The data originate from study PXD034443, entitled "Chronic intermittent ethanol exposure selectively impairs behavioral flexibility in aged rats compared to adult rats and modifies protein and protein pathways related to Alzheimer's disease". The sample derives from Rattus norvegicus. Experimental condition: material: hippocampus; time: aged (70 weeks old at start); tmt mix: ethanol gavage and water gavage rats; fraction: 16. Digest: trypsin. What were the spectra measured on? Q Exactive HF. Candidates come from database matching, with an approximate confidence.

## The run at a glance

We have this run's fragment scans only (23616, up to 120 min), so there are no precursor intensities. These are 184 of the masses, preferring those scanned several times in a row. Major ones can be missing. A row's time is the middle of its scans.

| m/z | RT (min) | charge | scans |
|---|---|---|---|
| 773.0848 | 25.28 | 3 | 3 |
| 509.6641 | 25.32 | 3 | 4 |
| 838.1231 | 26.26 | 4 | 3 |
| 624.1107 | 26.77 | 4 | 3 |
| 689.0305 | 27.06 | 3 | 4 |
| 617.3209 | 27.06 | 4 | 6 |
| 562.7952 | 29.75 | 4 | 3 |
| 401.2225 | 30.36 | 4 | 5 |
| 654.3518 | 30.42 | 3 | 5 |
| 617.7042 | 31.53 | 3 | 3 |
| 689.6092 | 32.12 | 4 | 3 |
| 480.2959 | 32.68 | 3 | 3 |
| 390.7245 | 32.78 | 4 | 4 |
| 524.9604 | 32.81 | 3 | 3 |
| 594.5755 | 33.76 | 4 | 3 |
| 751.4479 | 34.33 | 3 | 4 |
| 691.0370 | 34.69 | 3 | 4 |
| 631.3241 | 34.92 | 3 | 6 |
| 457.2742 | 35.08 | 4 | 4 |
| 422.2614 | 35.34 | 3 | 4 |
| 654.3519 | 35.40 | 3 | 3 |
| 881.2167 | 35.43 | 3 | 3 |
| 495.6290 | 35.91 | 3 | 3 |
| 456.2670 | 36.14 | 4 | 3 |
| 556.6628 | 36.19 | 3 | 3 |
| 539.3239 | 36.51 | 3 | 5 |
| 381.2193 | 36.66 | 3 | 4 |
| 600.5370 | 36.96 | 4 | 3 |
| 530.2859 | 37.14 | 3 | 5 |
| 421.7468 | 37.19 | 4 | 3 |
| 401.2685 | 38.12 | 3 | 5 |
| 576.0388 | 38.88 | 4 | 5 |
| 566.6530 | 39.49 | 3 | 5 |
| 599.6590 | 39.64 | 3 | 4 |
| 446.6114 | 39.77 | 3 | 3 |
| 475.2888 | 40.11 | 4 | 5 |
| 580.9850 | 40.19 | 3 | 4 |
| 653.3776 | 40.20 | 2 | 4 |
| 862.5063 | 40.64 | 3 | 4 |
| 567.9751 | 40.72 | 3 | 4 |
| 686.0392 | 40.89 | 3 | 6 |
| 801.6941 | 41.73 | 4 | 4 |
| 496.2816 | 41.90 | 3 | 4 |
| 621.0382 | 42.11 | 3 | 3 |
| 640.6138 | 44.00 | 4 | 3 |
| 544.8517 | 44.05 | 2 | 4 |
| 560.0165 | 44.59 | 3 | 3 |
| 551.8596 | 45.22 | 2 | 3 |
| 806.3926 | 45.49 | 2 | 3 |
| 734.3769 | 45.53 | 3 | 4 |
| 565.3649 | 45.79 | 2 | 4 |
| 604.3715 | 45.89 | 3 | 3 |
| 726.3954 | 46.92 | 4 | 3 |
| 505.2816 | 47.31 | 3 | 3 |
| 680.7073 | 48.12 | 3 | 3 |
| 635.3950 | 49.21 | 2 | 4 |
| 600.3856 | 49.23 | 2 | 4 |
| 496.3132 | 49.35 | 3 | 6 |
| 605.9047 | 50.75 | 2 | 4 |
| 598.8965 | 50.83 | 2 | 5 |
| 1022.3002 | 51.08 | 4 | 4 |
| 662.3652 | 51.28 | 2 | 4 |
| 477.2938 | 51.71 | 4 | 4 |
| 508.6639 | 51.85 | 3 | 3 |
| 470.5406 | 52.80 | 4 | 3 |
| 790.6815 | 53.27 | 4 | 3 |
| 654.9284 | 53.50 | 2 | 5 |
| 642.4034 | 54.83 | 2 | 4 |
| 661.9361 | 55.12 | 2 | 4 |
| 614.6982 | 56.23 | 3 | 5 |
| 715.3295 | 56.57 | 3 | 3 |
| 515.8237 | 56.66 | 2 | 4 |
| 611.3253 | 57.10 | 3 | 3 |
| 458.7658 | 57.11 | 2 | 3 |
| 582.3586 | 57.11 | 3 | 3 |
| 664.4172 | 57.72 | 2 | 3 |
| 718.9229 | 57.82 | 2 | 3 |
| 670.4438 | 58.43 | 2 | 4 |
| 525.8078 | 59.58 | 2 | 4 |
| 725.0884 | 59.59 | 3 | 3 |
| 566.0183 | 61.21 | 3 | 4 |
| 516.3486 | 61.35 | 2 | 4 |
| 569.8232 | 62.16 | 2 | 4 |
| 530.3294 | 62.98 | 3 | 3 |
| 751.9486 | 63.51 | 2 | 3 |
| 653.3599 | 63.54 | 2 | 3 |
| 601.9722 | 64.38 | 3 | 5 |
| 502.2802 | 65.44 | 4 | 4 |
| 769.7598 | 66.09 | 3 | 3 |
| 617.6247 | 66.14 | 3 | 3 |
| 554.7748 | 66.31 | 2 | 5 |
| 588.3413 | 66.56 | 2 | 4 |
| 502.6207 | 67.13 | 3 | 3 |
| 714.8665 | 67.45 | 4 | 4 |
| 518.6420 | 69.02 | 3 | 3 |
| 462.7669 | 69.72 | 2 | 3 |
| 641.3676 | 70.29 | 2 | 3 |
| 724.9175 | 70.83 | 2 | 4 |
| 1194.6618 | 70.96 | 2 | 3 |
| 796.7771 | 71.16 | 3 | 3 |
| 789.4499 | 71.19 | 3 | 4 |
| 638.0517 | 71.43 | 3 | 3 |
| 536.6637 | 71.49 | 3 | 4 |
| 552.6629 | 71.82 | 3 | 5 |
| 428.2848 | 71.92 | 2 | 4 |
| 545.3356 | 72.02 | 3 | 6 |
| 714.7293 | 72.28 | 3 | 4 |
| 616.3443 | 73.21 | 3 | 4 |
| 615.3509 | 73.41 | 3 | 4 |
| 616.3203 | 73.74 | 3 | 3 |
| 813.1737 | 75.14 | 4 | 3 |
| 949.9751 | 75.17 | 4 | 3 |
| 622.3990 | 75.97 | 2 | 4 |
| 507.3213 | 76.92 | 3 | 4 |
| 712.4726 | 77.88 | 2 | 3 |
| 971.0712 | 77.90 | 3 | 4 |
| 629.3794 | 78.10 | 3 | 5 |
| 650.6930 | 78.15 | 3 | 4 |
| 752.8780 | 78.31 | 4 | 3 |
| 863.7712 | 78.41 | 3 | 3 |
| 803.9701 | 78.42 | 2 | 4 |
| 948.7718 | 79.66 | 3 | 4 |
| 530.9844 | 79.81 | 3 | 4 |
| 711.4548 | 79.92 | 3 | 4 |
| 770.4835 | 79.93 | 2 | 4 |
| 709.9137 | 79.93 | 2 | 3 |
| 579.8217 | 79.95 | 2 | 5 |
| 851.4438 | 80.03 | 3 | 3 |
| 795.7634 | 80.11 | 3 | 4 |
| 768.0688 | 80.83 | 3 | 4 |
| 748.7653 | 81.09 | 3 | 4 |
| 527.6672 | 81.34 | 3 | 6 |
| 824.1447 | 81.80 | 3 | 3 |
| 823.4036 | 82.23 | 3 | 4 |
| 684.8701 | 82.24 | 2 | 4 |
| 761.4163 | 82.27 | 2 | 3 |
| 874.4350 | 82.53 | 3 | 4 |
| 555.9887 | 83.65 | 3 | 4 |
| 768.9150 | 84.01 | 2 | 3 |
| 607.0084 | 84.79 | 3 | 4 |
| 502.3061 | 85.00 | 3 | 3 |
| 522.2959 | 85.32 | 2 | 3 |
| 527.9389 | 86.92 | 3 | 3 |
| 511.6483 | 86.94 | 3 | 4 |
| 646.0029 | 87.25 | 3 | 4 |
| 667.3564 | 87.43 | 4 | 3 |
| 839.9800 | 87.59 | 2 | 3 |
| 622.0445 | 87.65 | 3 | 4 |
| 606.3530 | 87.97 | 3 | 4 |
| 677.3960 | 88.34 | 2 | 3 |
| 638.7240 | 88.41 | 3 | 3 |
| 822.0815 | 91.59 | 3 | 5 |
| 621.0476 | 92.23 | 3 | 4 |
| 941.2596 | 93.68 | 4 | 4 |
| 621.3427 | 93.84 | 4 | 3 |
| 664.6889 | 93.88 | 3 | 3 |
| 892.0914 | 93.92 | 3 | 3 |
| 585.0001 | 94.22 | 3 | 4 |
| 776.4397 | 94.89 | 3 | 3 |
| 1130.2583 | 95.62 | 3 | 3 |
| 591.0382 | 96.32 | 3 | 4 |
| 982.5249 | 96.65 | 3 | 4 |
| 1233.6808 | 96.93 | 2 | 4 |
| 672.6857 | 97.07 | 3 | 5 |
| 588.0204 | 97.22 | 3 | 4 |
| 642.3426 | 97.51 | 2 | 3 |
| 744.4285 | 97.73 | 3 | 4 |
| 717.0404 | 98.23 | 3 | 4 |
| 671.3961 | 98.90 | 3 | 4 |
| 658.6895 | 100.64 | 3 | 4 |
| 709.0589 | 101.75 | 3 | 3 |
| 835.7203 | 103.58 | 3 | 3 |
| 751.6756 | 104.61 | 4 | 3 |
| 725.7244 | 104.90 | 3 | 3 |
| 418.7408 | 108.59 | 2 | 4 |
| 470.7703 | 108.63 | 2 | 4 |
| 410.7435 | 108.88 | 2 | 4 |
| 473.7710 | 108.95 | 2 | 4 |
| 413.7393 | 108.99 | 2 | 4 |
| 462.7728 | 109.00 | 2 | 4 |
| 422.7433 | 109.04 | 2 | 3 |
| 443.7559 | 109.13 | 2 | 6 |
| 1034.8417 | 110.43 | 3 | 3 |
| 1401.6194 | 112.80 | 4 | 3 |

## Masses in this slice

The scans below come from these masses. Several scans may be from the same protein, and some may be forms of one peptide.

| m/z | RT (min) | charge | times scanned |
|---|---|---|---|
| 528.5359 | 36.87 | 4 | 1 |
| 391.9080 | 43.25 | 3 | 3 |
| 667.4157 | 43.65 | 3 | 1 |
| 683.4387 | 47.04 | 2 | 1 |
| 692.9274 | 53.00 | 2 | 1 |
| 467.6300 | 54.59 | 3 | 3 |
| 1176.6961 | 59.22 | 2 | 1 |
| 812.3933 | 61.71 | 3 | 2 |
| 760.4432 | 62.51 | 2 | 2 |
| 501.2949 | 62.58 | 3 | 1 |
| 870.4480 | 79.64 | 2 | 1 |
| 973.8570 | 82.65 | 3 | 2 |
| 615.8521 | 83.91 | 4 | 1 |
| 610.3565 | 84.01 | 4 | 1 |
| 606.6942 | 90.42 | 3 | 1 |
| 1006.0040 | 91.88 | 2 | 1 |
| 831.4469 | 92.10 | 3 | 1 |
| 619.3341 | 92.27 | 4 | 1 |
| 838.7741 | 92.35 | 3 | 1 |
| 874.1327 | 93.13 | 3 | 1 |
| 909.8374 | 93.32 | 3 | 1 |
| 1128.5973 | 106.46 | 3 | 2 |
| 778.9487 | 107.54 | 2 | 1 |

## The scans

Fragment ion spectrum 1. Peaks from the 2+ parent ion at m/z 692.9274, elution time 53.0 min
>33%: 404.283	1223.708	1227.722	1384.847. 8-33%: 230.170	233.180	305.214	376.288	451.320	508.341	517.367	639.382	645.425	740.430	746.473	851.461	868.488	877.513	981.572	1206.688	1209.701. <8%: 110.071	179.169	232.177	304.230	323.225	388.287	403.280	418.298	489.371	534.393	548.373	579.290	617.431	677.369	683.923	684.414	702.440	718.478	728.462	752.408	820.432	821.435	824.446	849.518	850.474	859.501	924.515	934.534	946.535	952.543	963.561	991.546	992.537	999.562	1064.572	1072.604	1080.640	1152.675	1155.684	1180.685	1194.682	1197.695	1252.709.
Peak annotations:
451.320 y1 +K[+304.2071]
508.341 y2 +G
639.382 y3 +M
740.430 y4 +T
868.488 y5 +Q
981.572 y6 +I
404.283 b1 +[+304.2071]-V
517.367 b2 +I
645.425 b3 +Q
746.473 b4 +T
877.513 b5 +M
934.534 b6 +G
850.474 y5-H2O
851.461 y5-NH3
963.561 y6-H2O
728.462 b4-H2O
859.501 b5-H2O
376.288 a1
489.371 a2
617.431 a3
718.478 a4
849.518 a5
683.923 precursor-H2O^2+
684.414 precursor-NH3^2+
1384.847 precursor
305.214 cleaved tag
Rank 1: [+304.2071]-VIQTMGK[+304.2071], secure, 99%
Source protein: Sodium-dependent phosphate transporter 1 (Slc20a1, Q9JJP0) (or a close relative)

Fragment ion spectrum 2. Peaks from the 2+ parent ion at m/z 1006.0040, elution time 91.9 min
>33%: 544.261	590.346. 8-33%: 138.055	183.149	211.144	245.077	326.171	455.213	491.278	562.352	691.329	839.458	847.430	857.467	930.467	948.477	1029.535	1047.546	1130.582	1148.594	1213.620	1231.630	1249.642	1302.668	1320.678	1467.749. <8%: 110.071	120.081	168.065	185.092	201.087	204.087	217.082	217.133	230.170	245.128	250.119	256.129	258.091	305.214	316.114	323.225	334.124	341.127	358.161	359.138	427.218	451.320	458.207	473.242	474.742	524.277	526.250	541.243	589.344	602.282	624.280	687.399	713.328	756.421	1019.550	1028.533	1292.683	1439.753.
Peak annotations:
334.124 y3 +DEA
544.261 y5 +PL
691.329 y6 +F
491.278 b2 +[+304.2071]-GE
590.346 b3 +V
687.399 b4 +P
847.430 b5 +C[+57.0215]
948.477 b6 +T
1047.546 b7 +V
1148.594 b8 +T
1249.642 b9 +T
1320.678 b10 +A
1467.749 b11 +F
201.087 y2-H2O
316.114 y3-H2O
526.250 y5-H2O
930.467 b6-H2O
1029.535 b7-H2O
1130.582 b8-H2O
1231.630 b9-H2O
1302.668 b10-H2O
562.352 a3
1019.550 a7
1292.683 a10
1439.753 a11
183.149 internal PL-CO
211.144 internal PL
217.082 internal DE-CO
217.133 internal FP-CO
245.077 internal DE
245.128 internal FP
258.091 internal PC[+57.0215]
326.171 internal EVP
341.127 internal PC[+57.0215]T-H2O
358.161 internal LDE
359.138 internal PC[+57.0215]T
455.213 internal PLDE
458.207 internal VPC[+57.0215]T
473.242 internal FPLD
120.081 imm F
305.214 cleaved tag
Rank 1: [+304.2071]-GEVPC[+57.0215]TVTTAFPLDEA, secure, 99%
Source protein: ATP synthase peripheral stalk subunit OSCP, mitochondrial (Atp5po, Q06647)

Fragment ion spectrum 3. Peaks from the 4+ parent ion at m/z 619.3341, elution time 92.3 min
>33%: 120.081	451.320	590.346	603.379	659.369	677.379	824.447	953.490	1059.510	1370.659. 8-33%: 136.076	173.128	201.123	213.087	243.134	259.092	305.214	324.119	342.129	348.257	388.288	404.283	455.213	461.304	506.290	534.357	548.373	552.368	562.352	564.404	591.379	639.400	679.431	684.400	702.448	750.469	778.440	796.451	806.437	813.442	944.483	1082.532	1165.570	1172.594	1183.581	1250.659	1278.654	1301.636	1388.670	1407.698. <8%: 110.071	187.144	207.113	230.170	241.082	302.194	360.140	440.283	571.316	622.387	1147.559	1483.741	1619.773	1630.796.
Peak annotations:
451.320 y1 +K[+304.2071]
552.368 y2 +T
639.400 y3 +S
404.283 b1 +[+304.2071]-V
461.304 b2 +G
590.346 b3 +E
677.379 b4 +S
824.447 b5 +F
953.490 b6 +E
1082.532 b7 +E
1165.570 b8 +T[-18.0106]
1278.654 b9 +L
1407.698 b10 +E
534.357 y2-H2O
659.369 b4-H2O
806.437 b5-H2O
1147.559 b8-H2O
1619.773 b12-H2O
562.352 a3
796.451 a5
1250.659 a9
173.128 internal TV-CO
201.123 internal TV
213.087 internal ET[-18.0106]
241.082 internal EE-H2O
243.134 internal LE
259.092 internal EE
324.119 internal EET[-18.0106]-H2O
342.129 internal EET[-18.0106]
360.140 internal EET
455.213 internal EET[-18.0106]L
120.081 imm F
305.214 cleaved tag
Rank 1: [+304.2071]-VGESFEET[-18.0106]LEETVVSTK[+304.2071], uncertain, 55% or [+304.2071]-VGESFEETLE[-18.0106]ETVVSTK[+304.2071], outside chance, 15% or [+304.2071]-VGESFEETLEET[-18.0106]VVSTK[+304.2071], outside chance, 10% or [+304.2071]-VGESFEETLEE[-18.0106]TVVSTK[+304.2071], outside chance, 5%
Localization is not certain.
Source protein: Alpha-internexin (Ina, P23565)

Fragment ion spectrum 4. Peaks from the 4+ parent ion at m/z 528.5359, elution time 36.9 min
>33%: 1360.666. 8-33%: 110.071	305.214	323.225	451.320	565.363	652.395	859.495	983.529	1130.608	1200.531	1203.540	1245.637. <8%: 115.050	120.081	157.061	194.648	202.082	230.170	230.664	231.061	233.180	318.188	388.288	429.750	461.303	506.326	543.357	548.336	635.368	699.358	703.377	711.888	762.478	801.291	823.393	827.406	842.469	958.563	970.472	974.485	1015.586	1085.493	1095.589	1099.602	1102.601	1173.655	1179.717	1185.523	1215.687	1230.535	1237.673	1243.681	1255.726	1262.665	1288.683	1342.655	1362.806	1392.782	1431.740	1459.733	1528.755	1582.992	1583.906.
Peak annotations:
451.320 y1 +K[+304.2071]
565.363 y2 +N
652.395 y3 +S
859.495 b5
958.563 b6 +V
1015.586 b7 +G
1130.608 b8 +D
1245.637 b9 +D
1360.666 b10 +D
1459.733 b11 +V
548.336 y2-NH3
635.368 y3-NH3
318.188 y3-NH3^2+
543.357 b2-NH3
842.469 b5-NH3
1342.655 b10-H2O
1528.755 b12-H2O
1431.740 a11
202.082 internal SN
231.061 internal DD
305.214 cleaved tag
Rank 1: [+304.2071]-RVPSDVGDDDVSNK[+304.2071], secure, 99%
Source protein: Syndecan-4 (Sdc4, P34901)

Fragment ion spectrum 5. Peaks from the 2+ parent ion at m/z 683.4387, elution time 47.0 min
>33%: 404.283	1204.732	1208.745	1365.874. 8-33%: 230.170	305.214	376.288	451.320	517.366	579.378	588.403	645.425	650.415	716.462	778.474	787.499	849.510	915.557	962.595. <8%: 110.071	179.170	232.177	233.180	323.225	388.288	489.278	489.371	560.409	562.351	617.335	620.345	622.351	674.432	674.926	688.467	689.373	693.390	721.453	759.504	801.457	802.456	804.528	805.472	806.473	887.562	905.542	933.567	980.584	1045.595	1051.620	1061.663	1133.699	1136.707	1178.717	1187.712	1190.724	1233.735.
Peak annotations:
451.320 y1 +K[+304.2071]
579.378 y2 +Q
650.415 y3 +A
721.453 y4 +A
778.474 y5 +G
849.510 y6 +A
962.595 y7 +L
404.283 b1 +[+304.2071]-V
517.366 b2 +L
588.403 b3 +A
645.425 b4 +G
716.462 b5 +A
787.499 b6 +A
915.557 b7 +Q
562.351 y2-NH3
376.288 a1
489.371 a2
560.409 a3
688.467 a5
759.504 a6
887.562 a7
674.432 precursor-H2O^2+
674.926 precursor-NH3^2+
1365.874 precursor
305.214 cleaved tag
Rank 1: [+304.2071]-VLAGAAQK[+304.2071], secure, 99%
Source protein: Pyruvate dehydrogenase E1 component subunit alpha, somatic form, mitochondrial (Pdha1, P26284)

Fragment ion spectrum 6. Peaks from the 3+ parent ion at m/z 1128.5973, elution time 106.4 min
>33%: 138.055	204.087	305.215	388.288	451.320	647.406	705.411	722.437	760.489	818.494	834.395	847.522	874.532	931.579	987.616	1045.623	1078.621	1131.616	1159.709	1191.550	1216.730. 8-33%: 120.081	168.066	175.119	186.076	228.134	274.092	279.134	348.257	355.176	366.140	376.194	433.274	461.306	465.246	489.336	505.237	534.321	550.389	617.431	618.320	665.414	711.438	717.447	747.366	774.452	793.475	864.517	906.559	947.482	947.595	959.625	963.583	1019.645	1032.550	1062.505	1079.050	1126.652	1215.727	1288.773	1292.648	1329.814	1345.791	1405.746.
Peak annotations:
175.119 y1 +R
1292.648 y11
1405.746 y12 +I
717.447 b4
864.517 b5 +F
963.583 b6 +V
1032.550 y9-NH3
120.081 imm F
305.215 cleaved tag
Rank 1: [+304.2071]-GLLEFVDITATNNTNAIQDYLQQLTGAR, probable, 90%
Source protein: Glutaredoxin-1 (Glrx, Q9ESH6)

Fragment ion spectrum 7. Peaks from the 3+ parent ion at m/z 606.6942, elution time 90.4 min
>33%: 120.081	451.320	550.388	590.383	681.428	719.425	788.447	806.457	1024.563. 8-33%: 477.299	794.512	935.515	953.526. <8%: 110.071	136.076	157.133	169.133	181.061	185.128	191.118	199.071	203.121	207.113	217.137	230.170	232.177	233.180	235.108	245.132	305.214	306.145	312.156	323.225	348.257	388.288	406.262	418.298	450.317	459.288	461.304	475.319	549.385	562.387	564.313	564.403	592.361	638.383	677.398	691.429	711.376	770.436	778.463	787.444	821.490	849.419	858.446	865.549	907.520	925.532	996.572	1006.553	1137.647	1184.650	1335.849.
Peak annotations:
451.320 y1 +K[+304.2071]
550.388 y2 +V
681.428 y3 +M
794.512 y4 +L
865.549 y5 +A
406.262 b1 +[+304.2071]-T
477.299 b2 +A
590.383 b3 +I
719.425 b4 +E
806.457 b5 +S
953.526 b6 +F
1024.563 b7 +A
1137.647 b8 +L
459.288 b2-H2O
788.447 b5-H2O
935.515 b6-H2O
1006.553 b7-H2O
562.387 a3
691.429 a4
778.463 a5
925.532 a6
996.572 a7
157.133 internal AI-CO
185.128 internal AI
207.113 internal SF-CO
217.137 internal LM-CO
235.108 internal SF
245.132 internal LM
306.145 internal SFA
120.081 imm F
305.214 cleaved tag
Rank 1: [+304.2071]-TAIESFALMVK[+304.2071], secure, 99%
Source protein: Guanine nucleotide exchange factor DBS (Mcf2l, Q63406)

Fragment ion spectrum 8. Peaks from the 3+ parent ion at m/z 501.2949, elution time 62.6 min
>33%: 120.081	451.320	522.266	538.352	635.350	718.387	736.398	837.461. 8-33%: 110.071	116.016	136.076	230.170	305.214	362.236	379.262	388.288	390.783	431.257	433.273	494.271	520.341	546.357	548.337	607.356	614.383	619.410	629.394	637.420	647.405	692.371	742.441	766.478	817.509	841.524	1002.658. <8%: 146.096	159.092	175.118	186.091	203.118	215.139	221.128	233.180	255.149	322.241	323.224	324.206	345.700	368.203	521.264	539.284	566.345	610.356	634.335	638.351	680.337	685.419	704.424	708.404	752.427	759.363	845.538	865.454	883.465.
Peak annotations:
451.320 y1 +K[+304.2071]
520.341 y2 +S[-18.0106]
619.410 y3 +V
766.478 y4 +F
362.236 b1 +[+304.2071]-G
522.266 b2 +C[+57.0215]
635.350 b3 +L
736.398 b4 +T
883.465 b5 +F
718.387 b4-H2O
865.454 b5-H2O
494.271 a2
607.356 a3
708.404 a4
215.139 internal LT
120.081 imm F
305.214 cleaved tag
Rank 1: [+304.2071]-GC[+57.0215]LTFVS[-18.0106]K[+304.2071], outside chance, 30% or [+304.2071]-GC[+57.0215]LT[-18.0106]FVSK[+304.2071], outside chance, 5%
Localization is not certain.
Source protein: Actin-related protein 2/3 complex subunit 1A (Arpc1a, Q99PD4), if the peptide is right

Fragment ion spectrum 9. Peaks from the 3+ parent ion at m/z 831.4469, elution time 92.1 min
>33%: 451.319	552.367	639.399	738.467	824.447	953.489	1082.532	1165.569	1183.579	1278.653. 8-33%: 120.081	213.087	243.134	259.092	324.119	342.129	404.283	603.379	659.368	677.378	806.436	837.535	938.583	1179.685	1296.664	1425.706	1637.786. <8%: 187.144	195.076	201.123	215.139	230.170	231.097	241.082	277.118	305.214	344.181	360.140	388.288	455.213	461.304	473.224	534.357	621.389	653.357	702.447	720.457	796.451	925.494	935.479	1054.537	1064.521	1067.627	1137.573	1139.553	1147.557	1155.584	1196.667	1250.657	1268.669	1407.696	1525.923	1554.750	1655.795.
Peak annotations:
451.319 y1 +K[+304.2071]
552.367 y2 +T
639.399 y3 +S
738.467 y4 +V
837.535 y5 +V
938.583 y6 +T
1067.627 y7 +E
1196.667 y8 +E
404.283 b1 +[+304.2071]-V
461.304 b2 +G
677.378 b4 +ES
824.447 b5 +F
953.489 b6 +E
1082.532 b7 +E
1183.579 b8 +T
1296.664 b9 +L
1425.706 b10 +E
1554.750 b11 +E
1655.795 b12 +T
534.357 y2-H2O
621.389 y3-H2O
720.457 y4-H2O
659.368 b4-H2O
806.436 b5-H2O
935.479 b6-H2O
1064.521 b7-H2O
1165.569 b8-H2O
1278.653 b9-H2O
1407.696 b10-H2O
1637.786 b12-H2O
796.451 a5
925.494 a6
1054.537 a7
1155.584 a8
1268.669 a9
187.144 internal TL-CO
201.123 internal TV
213.087 internal ET-H2O
215.139 internal TL
231.097 internal ET
241.082 internal EE-H2O
243.134 internal LE
259.092 internal EE
277.118 internal FE
342.129 internal EET-H2O
344.181 internal ETL
360.140 internal EET
473.224 internal EETL
120.081 imm F
305.214 cleaved tag
Rank 1: [+304.2071]-VGESFEETLEETVVSTK[+304.2071], secure, 99%
Source protein: Alpha-internexin (Ina, P23565)

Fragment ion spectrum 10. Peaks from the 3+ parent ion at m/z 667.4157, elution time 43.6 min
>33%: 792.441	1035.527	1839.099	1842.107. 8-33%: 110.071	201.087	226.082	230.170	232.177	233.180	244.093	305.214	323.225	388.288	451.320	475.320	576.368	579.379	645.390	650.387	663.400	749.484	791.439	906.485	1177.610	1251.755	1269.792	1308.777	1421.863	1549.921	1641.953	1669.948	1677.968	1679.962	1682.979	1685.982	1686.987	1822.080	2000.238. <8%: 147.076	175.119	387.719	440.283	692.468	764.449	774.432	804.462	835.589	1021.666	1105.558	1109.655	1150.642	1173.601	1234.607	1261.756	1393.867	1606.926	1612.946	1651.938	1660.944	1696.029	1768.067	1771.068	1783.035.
Peak annotations:
451.320 y1 +K[+304.2071]
579.379 y2 +Q
692.468 y3 +L
749.484 y4 +G
1150.642 y8
1021.666 b4
1251.755 b6 +TE
1308.777 b7 +G
1421.863 b8 +L
1549.921 b9 +Q
1393.867 a8
2000.238 precursor
305.214 cleaved tag
Rank 1: [+304.2071]-LK[+304.2071]GNTEGLQK[+304.2071], probable, 90%
Source protein: Apolipoprotein A-IV (Apoa4, P02651)

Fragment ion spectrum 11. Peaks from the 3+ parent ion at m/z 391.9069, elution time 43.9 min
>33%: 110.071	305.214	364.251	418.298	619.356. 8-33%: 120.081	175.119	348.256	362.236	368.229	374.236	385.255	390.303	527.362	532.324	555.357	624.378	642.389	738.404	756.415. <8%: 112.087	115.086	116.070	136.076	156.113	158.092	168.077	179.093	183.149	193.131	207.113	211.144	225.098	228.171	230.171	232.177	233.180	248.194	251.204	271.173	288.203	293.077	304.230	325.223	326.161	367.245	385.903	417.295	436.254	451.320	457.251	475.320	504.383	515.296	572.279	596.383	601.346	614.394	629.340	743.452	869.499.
Peak annotations:
175.119 y1 +R
288.203 y2 +L
385.255 y3 +P
193.131 y3^2+
532.324 y4 +F
619.356 y5 +S
756.415 y6 +H
418.298 b1 +[+304.2071]-L
555.357 b2 +H
642.389 b3 +S
158.092 y1-NH3
271.173 y2-NH3
367.245 y3-H2O
368.229 y3-NH3
515.296 y4-NH3
601.346 y5-H2O
738.404 y6-H2O
624.378 b3-H2O
390.303 a1
527.362 a2
614.394 a3
385.903 precursor-H2O^3+
183.149 internal PL-CO
211.144 internal PL
225.098 internal HS
110.071 imm H
112.087 imm R-NH3
120.081 imm F
305.214 cleaved tag
Rank 1: [+304.2071]-LHSFPLR, secure, 99%
Source protein: Protein phosphatase 1, regulatory subunit 3G (Ppp1r3g, A0ABK0LMU7)

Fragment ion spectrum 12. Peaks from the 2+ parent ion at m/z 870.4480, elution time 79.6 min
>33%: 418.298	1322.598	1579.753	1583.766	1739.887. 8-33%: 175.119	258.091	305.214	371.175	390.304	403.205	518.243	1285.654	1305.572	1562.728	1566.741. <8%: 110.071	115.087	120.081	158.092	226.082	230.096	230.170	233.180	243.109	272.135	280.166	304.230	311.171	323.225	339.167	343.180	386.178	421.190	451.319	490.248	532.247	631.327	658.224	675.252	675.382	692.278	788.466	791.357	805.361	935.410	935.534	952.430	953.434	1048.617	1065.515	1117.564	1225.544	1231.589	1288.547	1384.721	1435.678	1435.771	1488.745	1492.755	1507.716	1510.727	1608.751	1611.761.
Peak annotations:
175.119 y1 +R
403.205 y3 +NN
532.247 y4 +E
692.278 y5 +C[+57.0215]
805.361 y6 +I
952.430 y7 +F
1065.515 y8 +I
1225.544 y9 +C[+57.0215]
1322.598 y10 +P
418.298 b1 +[+304.2071]-L
675.382 b3 +PC[+57.0215]
788.466 b4 +I
935.534 b5 +F
1048.617 b6 +I
158.092 y1-NH3
272.135 y2-NH3
386.178 y3-NH3
675.252 y5-NH3
935.410 y7-NH3
1305.572 y10-NH3
390.304 a1
1739.887 precursor
230.096 internal PC[+57.0215]-CO
258.091 internal PC[+57.0215]
371.175 internal PC[+57.0215]I
421.190 internal C[+57.0215]IF
518.243 internal PC[+57.0215]IF
631.327 internal PC[+57.0215]IFI
791.357 internal PC[+57.0215]IFIC[+57.0215]
120.081 imm F
305.214 cleaved tag
953.434 y7 iso1
Rank 1: [+304.2071]-LPC[+57.0215]IFIC[+57.0215]ENNR, secure, 99%
Source protein: Pyruvate dehydrogenase E1 component subunit alpha, somatic form, mitochondrial (Pdha1, P26284)

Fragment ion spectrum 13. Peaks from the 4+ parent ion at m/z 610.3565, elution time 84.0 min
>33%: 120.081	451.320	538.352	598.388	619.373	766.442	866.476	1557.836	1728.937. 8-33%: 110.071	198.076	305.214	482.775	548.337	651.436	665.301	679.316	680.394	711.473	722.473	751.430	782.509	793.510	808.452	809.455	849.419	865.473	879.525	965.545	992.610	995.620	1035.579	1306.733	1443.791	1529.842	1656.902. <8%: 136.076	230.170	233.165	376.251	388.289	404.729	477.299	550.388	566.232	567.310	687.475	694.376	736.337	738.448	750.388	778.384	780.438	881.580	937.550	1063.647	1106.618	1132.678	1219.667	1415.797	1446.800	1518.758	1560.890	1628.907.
Peak annotations:
451.320 y1 +K[+304.2071]
598.388 y2 +F
711.473 y3 +L
782.509 y4 +A
881.580 y5 +V
995.620 y6 +N
1132.678 y7 +H
1446.800 y10 +ANE
376.251 b1 +[+304.2071]-A
477.299 b2 +T
548.337 b3 +A
619.373 b4 +A
766.442 b5 +F
879.525 b6 +I
992.610 b7 +L
1063.647 b8 +A
1306.733 b10 +NE
1443.791 b11 +H
1557.836 b12 +N
1656.902 b13 +V
738.448 a5
1415.797 a11
1529.842 a12
1628.907 a13
110.071 imm H
120.081 imm F
305.214 cleaved tag
Rank 1: [+304.2071]-ATAAFILANEHNVALFK[+304.2071], secure, 99%
Source protein: Importin 5 (Ipo5, A0ABK0LAL4)
Looks chimeric with: [+304.2071]-DFLAGGVAAAISK[+304.2071], 3+, precursor 610.03. Ions: y2 538.352, b2 567.310, y3 651.436, b3 680.394, y4 722.473, b4 751.430, y5 793.510, b5 808.452, b6 865.473, b8 1035.579, b9 1106.618

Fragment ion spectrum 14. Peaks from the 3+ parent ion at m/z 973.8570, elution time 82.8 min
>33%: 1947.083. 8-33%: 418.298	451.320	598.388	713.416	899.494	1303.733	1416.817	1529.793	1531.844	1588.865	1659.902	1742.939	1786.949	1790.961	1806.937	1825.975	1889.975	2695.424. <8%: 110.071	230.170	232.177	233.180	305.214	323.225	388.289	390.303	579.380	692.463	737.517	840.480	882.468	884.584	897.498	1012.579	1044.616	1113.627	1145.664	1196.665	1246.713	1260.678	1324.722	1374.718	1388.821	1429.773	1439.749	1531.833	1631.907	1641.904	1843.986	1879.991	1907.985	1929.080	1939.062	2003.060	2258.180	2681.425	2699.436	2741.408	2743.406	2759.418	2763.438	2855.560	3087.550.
Peak annotations:
451.320 y1 +K[+304.2071]
598.388 y2 +F
713.416 y3 +D
899.494 y4 +W
1012.579 y5 +I
1113.627 y6 +T
737.517 b1 +[+304.2071]-K[+304.2071]
884.584 b2 +F
1044.616 b3 +C[+57.0215]
1145.664 b4 +T
1246.713 b5 +T
1303.733 b6 +G
1416.817 b7 +I
1531.844 b8 +D
1588.865 b9 +G
1659.902 b10 +A
1806.937 b11 +M[+15.9949]
1907.985 b12 +T
882.468 y4-NH3
1196.665 y7-CH4SO
1324.722 y9-CH4SO
1439.749 y10-CH4SO
1641.904 b10-H2O
1742.939 b11-CH4SO
1843.986 b12-CH4SO
1889.975 b12-H2O
2003.060 b13-H2O
2258.180 b15-CH4SO
1388.821 a7
1631.907 a10
1879.991 a12
305.214 cleaved tag
Rank 1: [+304.2071]-K[+304.2071]FC[+57.0215]TTGIDGAM[+15.9949]TIWDFK[+304.2071], secure, 99%
Source protein: Actin-related protein 2/3 complex subunit 1A (Arpc1a, Q99PD4)

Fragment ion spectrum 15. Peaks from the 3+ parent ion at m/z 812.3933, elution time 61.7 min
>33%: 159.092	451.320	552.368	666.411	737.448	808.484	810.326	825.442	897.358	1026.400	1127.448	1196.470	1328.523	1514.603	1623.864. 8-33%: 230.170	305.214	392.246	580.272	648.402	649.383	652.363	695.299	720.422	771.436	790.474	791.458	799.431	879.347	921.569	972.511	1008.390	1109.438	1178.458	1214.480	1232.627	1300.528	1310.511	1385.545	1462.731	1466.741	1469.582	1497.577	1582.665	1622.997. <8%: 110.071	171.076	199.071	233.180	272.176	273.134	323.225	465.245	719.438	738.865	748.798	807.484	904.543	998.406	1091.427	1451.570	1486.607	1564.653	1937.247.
Peak annotations:
451.320 y1 +K[+304.2071]
552.368 y2 +T
666.411 y3 +N
737.448 y4 +A
808.484 y5 +A
921.569 y6 +I
465.245 b1 +[+304.2071]-C[+57.0215]
580.272 b2 +D
695.299 b3 +D
810.326 b4 +D
897.358 b5 +S
1026.400 b6 +E
1127.448 b7 +T
1214.480 b8 +S
1328.523 b9 +N
1514.603 b10 +W
648.402 y3-H2O
649.383 y3-NH3
719.438 y4-H2O
720.422 y4-NH3
790.474 y5-H2O
791.458 y5-NH3
904.543 y6-NH3
879.347 b5-H2O
1008.390 b6-H2O
1109.438 b7-H2O
1196.470 b8-H2O
1310.511 b9-H2O
1497.577 b10-NH3
998.406 a6
1300.528 a9
1486.607 a10
159.092 imm W
305.214 cleaved tag
Rank 1: [+304.2071]-C[+57.0215]DDDSETSNWIAANTK[+304.2071], secure, 99%
Source protein: RBR-type E3 ubiquitin transferase (Arih1, A0A8I5ZSJ6)

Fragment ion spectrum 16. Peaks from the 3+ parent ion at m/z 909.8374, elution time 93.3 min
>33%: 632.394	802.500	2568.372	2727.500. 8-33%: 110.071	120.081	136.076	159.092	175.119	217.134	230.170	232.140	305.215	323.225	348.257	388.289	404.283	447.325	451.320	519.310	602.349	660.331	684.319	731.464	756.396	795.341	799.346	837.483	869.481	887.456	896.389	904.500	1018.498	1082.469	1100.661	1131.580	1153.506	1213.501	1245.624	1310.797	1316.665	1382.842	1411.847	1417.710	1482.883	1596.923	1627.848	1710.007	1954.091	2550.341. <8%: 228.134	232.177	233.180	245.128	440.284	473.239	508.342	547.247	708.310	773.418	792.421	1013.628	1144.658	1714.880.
Peak annotations:
175.119 y1 +R
232.140 y2 +G
547.247 y5 +AEN[+0.9840]
660.331 y6 +L
773.418 y7 +L
887.456 y8 +N
1018.498 y9 +M
1131.580 y10 +L
1245.624 y11 +N
1316.665 y12 +A
1417.710 y13 +T
1627.848 y15 +PL
1714.880 y16 +S
1013.628 b3 +[+304.2071]-EK[+304.2071]F
1100.661 b4 +S
1310.797 b6 +PL
1411.847 b7 +T
1482.883 b8 +A
1596.923 b9 +N
1710.007 b10 +L
756.396 y7-NH3
2727.500 precursor
120.081 imm F
305.215 cleaved tag
Rank 1: [+304.2071]-EK[+304.2071]FSPLTANLMNLLAEN[+0.9840]GR, probable, 95%
Source protein: ATP synthase peripheral stalk subunit OSCP, mitochondrial (Atp5po, Q06647)

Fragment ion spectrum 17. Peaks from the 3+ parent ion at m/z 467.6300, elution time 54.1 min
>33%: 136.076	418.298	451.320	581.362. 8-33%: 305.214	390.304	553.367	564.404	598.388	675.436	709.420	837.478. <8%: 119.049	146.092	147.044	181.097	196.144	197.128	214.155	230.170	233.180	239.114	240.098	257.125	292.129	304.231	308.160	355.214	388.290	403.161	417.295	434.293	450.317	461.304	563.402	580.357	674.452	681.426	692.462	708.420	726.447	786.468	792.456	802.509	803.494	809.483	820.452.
Peak annotations:
451.320 y1 +K[+304.2071]
564.404 y2 +I
692.462 y3 +Q
418.298 b1 +[+304.2071]-L
581.362 b2 +Y
709.420 b4 +GA
837.478 b5 +Q
434.293 y1-NH3
674.452 y3-H2O
675.436 y3-NH3
803.494 y5-NH3
820.452 b5-NH3
390.304 a1
553.367 a2
681.426 a4
809.483 a5
257.125 internal GAQ
292.129 internal YGA
136.076 imm Y
305.214 cleaved tag
Rank 1: [+304.2071]-LYGAQIK[+304.2071], secure, 99%
Source protein: Similar to FLJ44299 protein (Predicted) (Cibar2, A6IZL9)

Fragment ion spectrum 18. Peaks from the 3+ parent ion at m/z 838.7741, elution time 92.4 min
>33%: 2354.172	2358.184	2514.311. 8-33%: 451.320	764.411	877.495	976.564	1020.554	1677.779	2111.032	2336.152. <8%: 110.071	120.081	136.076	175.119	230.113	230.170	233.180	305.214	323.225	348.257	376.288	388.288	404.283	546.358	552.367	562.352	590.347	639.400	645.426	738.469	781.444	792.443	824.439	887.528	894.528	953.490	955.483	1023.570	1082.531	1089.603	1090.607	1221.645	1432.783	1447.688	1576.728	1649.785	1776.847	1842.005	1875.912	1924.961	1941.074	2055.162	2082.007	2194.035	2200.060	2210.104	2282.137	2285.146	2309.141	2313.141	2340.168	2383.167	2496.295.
Compared with scan 9, the neutral mass is about 21.98 Da heavier. Recurring here: scan 9's b1, b5, b6, b7, y1, y2, y3 and y4. Moved by the same mass: that scan's b10 to 1447.688, b11 to 1576.728, b12 to 1677.779.
Peak annotations:
451.320 y1 +K[+304.2071]
552.367 y2 +T
639.400 y3 +S
738.469 y4 +V
1432.783 y10
1924.961 y14
2111.032 y16 +GE
404.283 b1 +[+304.2071]-V
590.347 b3 +GE
824.439 b5 +SF
953.490 b6 +E
1082.531 b7 +E
1447.688 b10 +TLE[+21.9819]
1576.728 b11 +E
1677.779 b12 +T
1776.847 b13 +V
1875.912 b14 +V
376.288 a1
562.352 a3
1649.785 a12
2514.311 precursor
120.081 imm F
305.214 cleaved tag
Rank 1: [+304.2071]-VGESFEETLEETVVSTK[+304.2071] and a sodium ion in place of a proton (+21.982 Da), position not fixed by the fragments, probable, 90%
Source protein: Alpha-internexin (Ina, P23565)

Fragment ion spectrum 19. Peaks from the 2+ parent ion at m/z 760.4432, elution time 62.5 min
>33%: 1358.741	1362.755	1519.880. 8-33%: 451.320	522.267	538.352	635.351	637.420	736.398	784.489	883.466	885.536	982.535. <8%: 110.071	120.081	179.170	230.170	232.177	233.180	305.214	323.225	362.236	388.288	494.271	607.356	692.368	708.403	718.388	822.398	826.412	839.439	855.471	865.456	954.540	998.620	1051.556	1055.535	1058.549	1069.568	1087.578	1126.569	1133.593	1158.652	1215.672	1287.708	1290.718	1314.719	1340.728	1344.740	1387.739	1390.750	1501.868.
Peak annotations:
451.320 y1 +K[+304.2071]
538.352 y2 +S
637.420 y3 +V
784.489 y4 +F
885.536 y5 +T
998.620 y6 +L
1158.652 y7 +C[+57.0215]
362.236 b1 +[+304.2071]-G
522.267 b2 +C[+57.0215]
635.351 b3 +L
736.398 b4 +T
883.466 b5 +F
982.535 b6 +V
1069.568 b7 +S
718.388 b4-H2O
865.456 b5-H2O
1051.556 b7-H2O
494.271 a2
607.356 a3
708.403 a4
855.471 a5
954.540 a6
1519.880 precursor
120.081 imm F
305.214 cleaved tag
Rank 1: [+304.2071]-GC[+57.0215]LTFVSK[+304.2071], secure, 99%
Source protein: Actin-related protein 2/3 complex subunit 1A (Arpc1a, Q99PD4)

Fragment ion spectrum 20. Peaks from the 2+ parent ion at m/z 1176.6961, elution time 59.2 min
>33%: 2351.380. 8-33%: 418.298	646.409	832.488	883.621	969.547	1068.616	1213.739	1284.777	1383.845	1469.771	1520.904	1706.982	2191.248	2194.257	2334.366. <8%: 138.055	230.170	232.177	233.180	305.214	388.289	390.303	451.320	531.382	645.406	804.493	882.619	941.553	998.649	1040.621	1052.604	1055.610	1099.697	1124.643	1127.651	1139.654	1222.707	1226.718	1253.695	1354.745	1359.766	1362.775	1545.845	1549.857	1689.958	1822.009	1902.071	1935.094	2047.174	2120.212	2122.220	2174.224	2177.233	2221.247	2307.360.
Peak annotations:
451.320 y1 +K[+304.2071]
883.621 y2 +K[+304.2071]
998.649 y3 +D
1099.697 y4 +T
1213.739 y5 +N
1284.777 y6 +A
1383.845 y7 +V
1520.904 y8 +H
1706.982 y9 +W
1822.009 y10 +D
1935.094 y11 +L
418.298 b1 +[+304.2071]-I
531.382 b2 +L
646.409 b3 +D
832.488 b4 +W
969.547 b5 +H
1068.616 b6 +V
1139.654 b7 +A
1253.695 b8 +N
1354.745 b9 +T
1469.771 b10 +D
1902.071 b11 +K[+304.2071]
1689.958 y9-NH3
390.303 a1
804.493 a4
941.553 a5
1040.621 a6
305.214 cleaved tag
Rank 1: [+304.2071]-ILDWHVANTDK[+304.2071]K[+304.2071], secure, 99%
Source protein: Transaldolase (Taldo1, Q9EQS0)

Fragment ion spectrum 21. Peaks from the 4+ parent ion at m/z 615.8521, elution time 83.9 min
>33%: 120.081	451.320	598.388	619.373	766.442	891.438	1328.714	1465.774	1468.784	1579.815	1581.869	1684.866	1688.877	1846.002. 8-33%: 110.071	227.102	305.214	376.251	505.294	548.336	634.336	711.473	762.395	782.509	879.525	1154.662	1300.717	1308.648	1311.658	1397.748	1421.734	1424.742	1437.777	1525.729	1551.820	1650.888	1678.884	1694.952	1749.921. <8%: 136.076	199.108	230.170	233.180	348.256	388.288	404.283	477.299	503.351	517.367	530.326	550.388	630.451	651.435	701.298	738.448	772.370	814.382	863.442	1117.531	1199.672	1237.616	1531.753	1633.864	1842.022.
Relative to scan 13, the neutral mass is about 21.98 Da heavier. Recurring here: that scan's b3, b4, b5, b6, y1, y2, y3 and y4. Shifted by that mass: that scan's b10 to 1328.714, b11 to 1465.774, b12 to 1579.815, b13 to 1678.884, y10 to 1468.784.
Peak annotations:
451.320 y1 +K[+304.2071]
598.388 y2 +F
711.473 y3 +L
782.509 y4 +A
1397.748 y9
1468.784 y10 +A
1581.869 y11 +L
1694.952 y12 +I
1842.022 y13 +F
376.251 b1 +[+304.2071]-A
477.299 b2 +T
548.336 b3 +A
619.373 b4 +A
766.442 b5 +F
879.525 b6 +I
1328.714 b10
1465.774 b11 +H
1579.815 b12 +N
1678.884 b13 +V
1749.921 b14 +A
530.326 b3-H2O
348.256 a1
738.448 a5
1300.717 a10
1437.777 a11
1551.820 a12
1650.888 a13
110.071 imm H
120.081 imm F
305.214 cleaved tag
Rank 1: [+304.2071]-ATAAFILANEHNVALFK[+304.2071] with a sodium ion in place of a proton (+21.982 Da) (unlocalised), probable, 90%
Source protein: Importin 5 (Ipo5, A0ABK0LAL4)

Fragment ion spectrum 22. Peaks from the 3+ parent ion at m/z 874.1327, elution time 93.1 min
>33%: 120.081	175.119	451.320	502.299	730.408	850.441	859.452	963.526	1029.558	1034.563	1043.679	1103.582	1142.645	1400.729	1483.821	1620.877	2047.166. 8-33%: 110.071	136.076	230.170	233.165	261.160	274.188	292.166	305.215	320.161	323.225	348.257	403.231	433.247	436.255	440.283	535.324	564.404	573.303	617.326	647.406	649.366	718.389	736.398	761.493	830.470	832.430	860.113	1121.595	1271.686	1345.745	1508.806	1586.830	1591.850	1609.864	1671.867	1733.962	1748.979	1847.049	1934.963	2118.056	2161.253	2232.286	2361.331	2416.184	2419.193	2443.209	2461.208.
Peak annotations:
175.119 y1 +R
274.188 y2 +V
403.231 y3 +E
502.299 y4 +V
617.326 y5 +D
730.408 y6 +I
859.452 y7 +E
1029.558 y8 +K[+42.0106]
1142.645 y9 +L
1271.686 y10 +E
1400.729 y11 +E
1586.830 y13 +SV
436.255 b1 +[+304.2071]-M
535.324 b2 +V
649.366 b3 +N
736.398 b4 +S
850.441 b5 +N
963.526 b6 +L
1034.563 b7 +A
1121.595 b8 +S
718.389 b4-H2O
832.430 b5-H2O
1103.582 b8-H2O
305.215 cleaved tag
Rank 1: [+304.2071]-MVNSNLASVEELK[+42.0106]EIDVEVR, probable, 90%
Source protein: Pyruvate dehydrogenase E1 component subunit alpha, somatic form, mitochondrial (Pdha1, P26284)

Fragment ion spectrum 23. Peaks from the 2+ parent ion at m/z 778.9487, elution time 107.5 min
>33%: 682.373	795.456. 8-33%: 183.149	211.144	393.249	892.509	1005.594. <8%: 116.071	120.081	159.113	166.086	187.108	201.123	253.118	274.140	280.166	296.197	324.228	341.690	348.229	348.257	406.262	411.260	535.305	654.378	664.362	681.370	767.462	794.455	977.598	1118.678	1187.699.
Peak annotations:
166.086 y1 +F
253.118 y2 +S
406.262 b1 +[+304.2071]-T
535.305 b2 +E
682.373 b3 +F
795.456 b4 +L
892.509 b5 +P
1005.594 b6 +L
1118.678 b7 +L
664.362 b3-H2O
1187.699 b8-H2O
654.378 a3
767.462 a4
977.598 a6
159.113 internal SV-CO
183.149 internal LP-CO
187.108 internal SV
201.123 internal LS
211.144 internal LP
274.140 internal SVS
324.228 internal LPL
411.260 internal PLLS
120.081 imm F
Rank 1: [+304.2071]-TEFLPLLSVSF, secure, 99%
Source protein: Actin-related protein 2/3 complex subunit 1A (Arpc1a, Q99PD4)

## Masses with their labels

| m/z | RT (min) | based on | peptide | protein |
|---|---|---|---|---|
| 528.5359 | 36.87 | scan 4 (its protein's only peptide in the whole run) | [+304.2071]-RVPSDVGDDDVSNK[+304.2071] | Sdc4 (rests on one peptide) |
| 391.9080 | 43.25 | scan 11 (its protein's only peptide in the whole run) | [+304.2071]-LHSFPLR | Ppp1r3g (rests on one peptide) |
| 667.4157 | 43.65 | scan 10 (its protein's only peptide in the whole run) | [+304.2071]-LK[+304.2071]GNTEGLQK[+304.2071] | Apoa4 (rests on one peptide) |
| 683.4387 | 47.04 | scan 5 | [+304.2071]-VLAGAAQK[+304.2071] | Pdha1 |
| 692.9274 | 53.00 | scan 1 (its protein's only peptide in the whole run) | [+304.2071]-VIQTMGK[+304.2071] | Slc20a1 (or a close relative) (rests on one peptide) |
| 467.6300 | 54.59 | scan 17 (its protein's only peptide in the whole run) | [+304.2071]-LYGAQIK[+304.2071] | Cibar2 (rests on one peptide) |
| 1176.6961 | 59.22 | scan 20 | [+304.2071]-ILDWHVANTDK[+304.2071]K[+304.2071] | Taldo1 |
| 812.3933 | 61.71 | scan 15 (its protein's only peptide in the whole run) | [+304.2071]-C[+57.0215]DDDSETSNWIAANTK[+304.2071] | Arih1 (rests on one peptide) |
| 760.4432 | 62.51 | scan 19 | [+304.2071]-GC[+57.0215]LTFVSK[+304.2071] | Arpc1a |
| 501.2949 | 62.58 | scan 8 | [+304.2071]-GC[+57.0215]LTFVS[-18.0106]K[+304.2071] (only a guess) | Arpc1a, if the peptide is right |
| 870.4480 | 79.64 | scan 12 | [+304.2071]-LPC[+57.0215]IFIC[+57.0215]ENNR | Pdha1 |
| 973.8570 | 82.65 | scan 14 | [+304.2071]-K[+304.2071]FC[+57.0215]TTGIDGAM[+15.9949]TIWDFK[+304.2071] | Arpc1a |
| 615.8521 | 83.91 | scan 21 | [+304.2071]-ATAAFILANEHNVALFK[+304.2071] and a sodium ion in place of a proton (+21.982 Da), position not fixed by the fragments | Ipo5 |
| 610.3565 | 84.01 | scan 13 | [+304.2071]-ATAAFILANEHNVALFK[+304.2071] | Ipo5 |
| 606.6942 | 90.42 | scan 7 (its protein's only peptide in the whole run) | [+304.2071]-TAIESFALMVK[+304.2071] | Mcf2l (rests on one peptide) |
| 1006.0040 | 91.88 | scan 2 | [+304.2071]-GEVPC[+57.0215]TVTTAFPLDEA | Atp5po |
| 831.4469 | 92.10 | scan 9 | [+304.2071]-VGESFEETLEETVVSTK[+304.2071] | Ina |
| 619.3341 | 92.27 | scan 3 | [+304.2071]-VGESFEET[-18.0106]LEETVVSTK[+304.2071] (site uncertain) | Ina |
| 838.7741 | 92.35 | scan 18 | [+304.2071]-VGESFEETLEETVVSTK[+304.2071] plus a sodium ion in place of a proton (+21.982 Da), site not determined | Ina |
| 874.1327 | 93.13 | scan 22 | [+304.2071]-MVNSNLASVEELK[+42.0106]EIDVEVR | Pdha1 |
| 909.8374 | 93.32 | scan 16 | [+304.2071]-EK[+304.2071]FSPLTANLMNLLAEN[+0.9840]GR | Atp5po |
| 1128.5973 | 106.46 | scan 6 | [+304.2071]-GLLEFVDITATNNTNAIQDYLQQLTGAR | Glrx |
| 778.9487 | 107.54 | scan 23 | [+304.2071]-TEFLPLLSVSF | Arpc1a |

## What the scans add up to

- Scans 2 and 16: 2 peptides of ATP synthase peripheral stalk subunit OSCP, mitochondrial (Atp5po, Q06647). These scans cover residues 99-117 and 137-152 of its 213 residues.
- Scans 5, 12 and 22: 3 peptides of Pyruvate dehydrogenase E1 component subunit alpha, somatic form, mitochondrial (Pdha1, P26284). These scans cover residues 11-18, 216-226 and 324-343 of its 390 residues.
- Scans 14, 19 and 23: 3 peptides of Actin-related protein 2/3 complex subunit 1A (Arpc1a, Q99PD4). These scans cover residues 244-254, 278-285 and 342-358 of its 370 residues. Scan 8 may belong here too.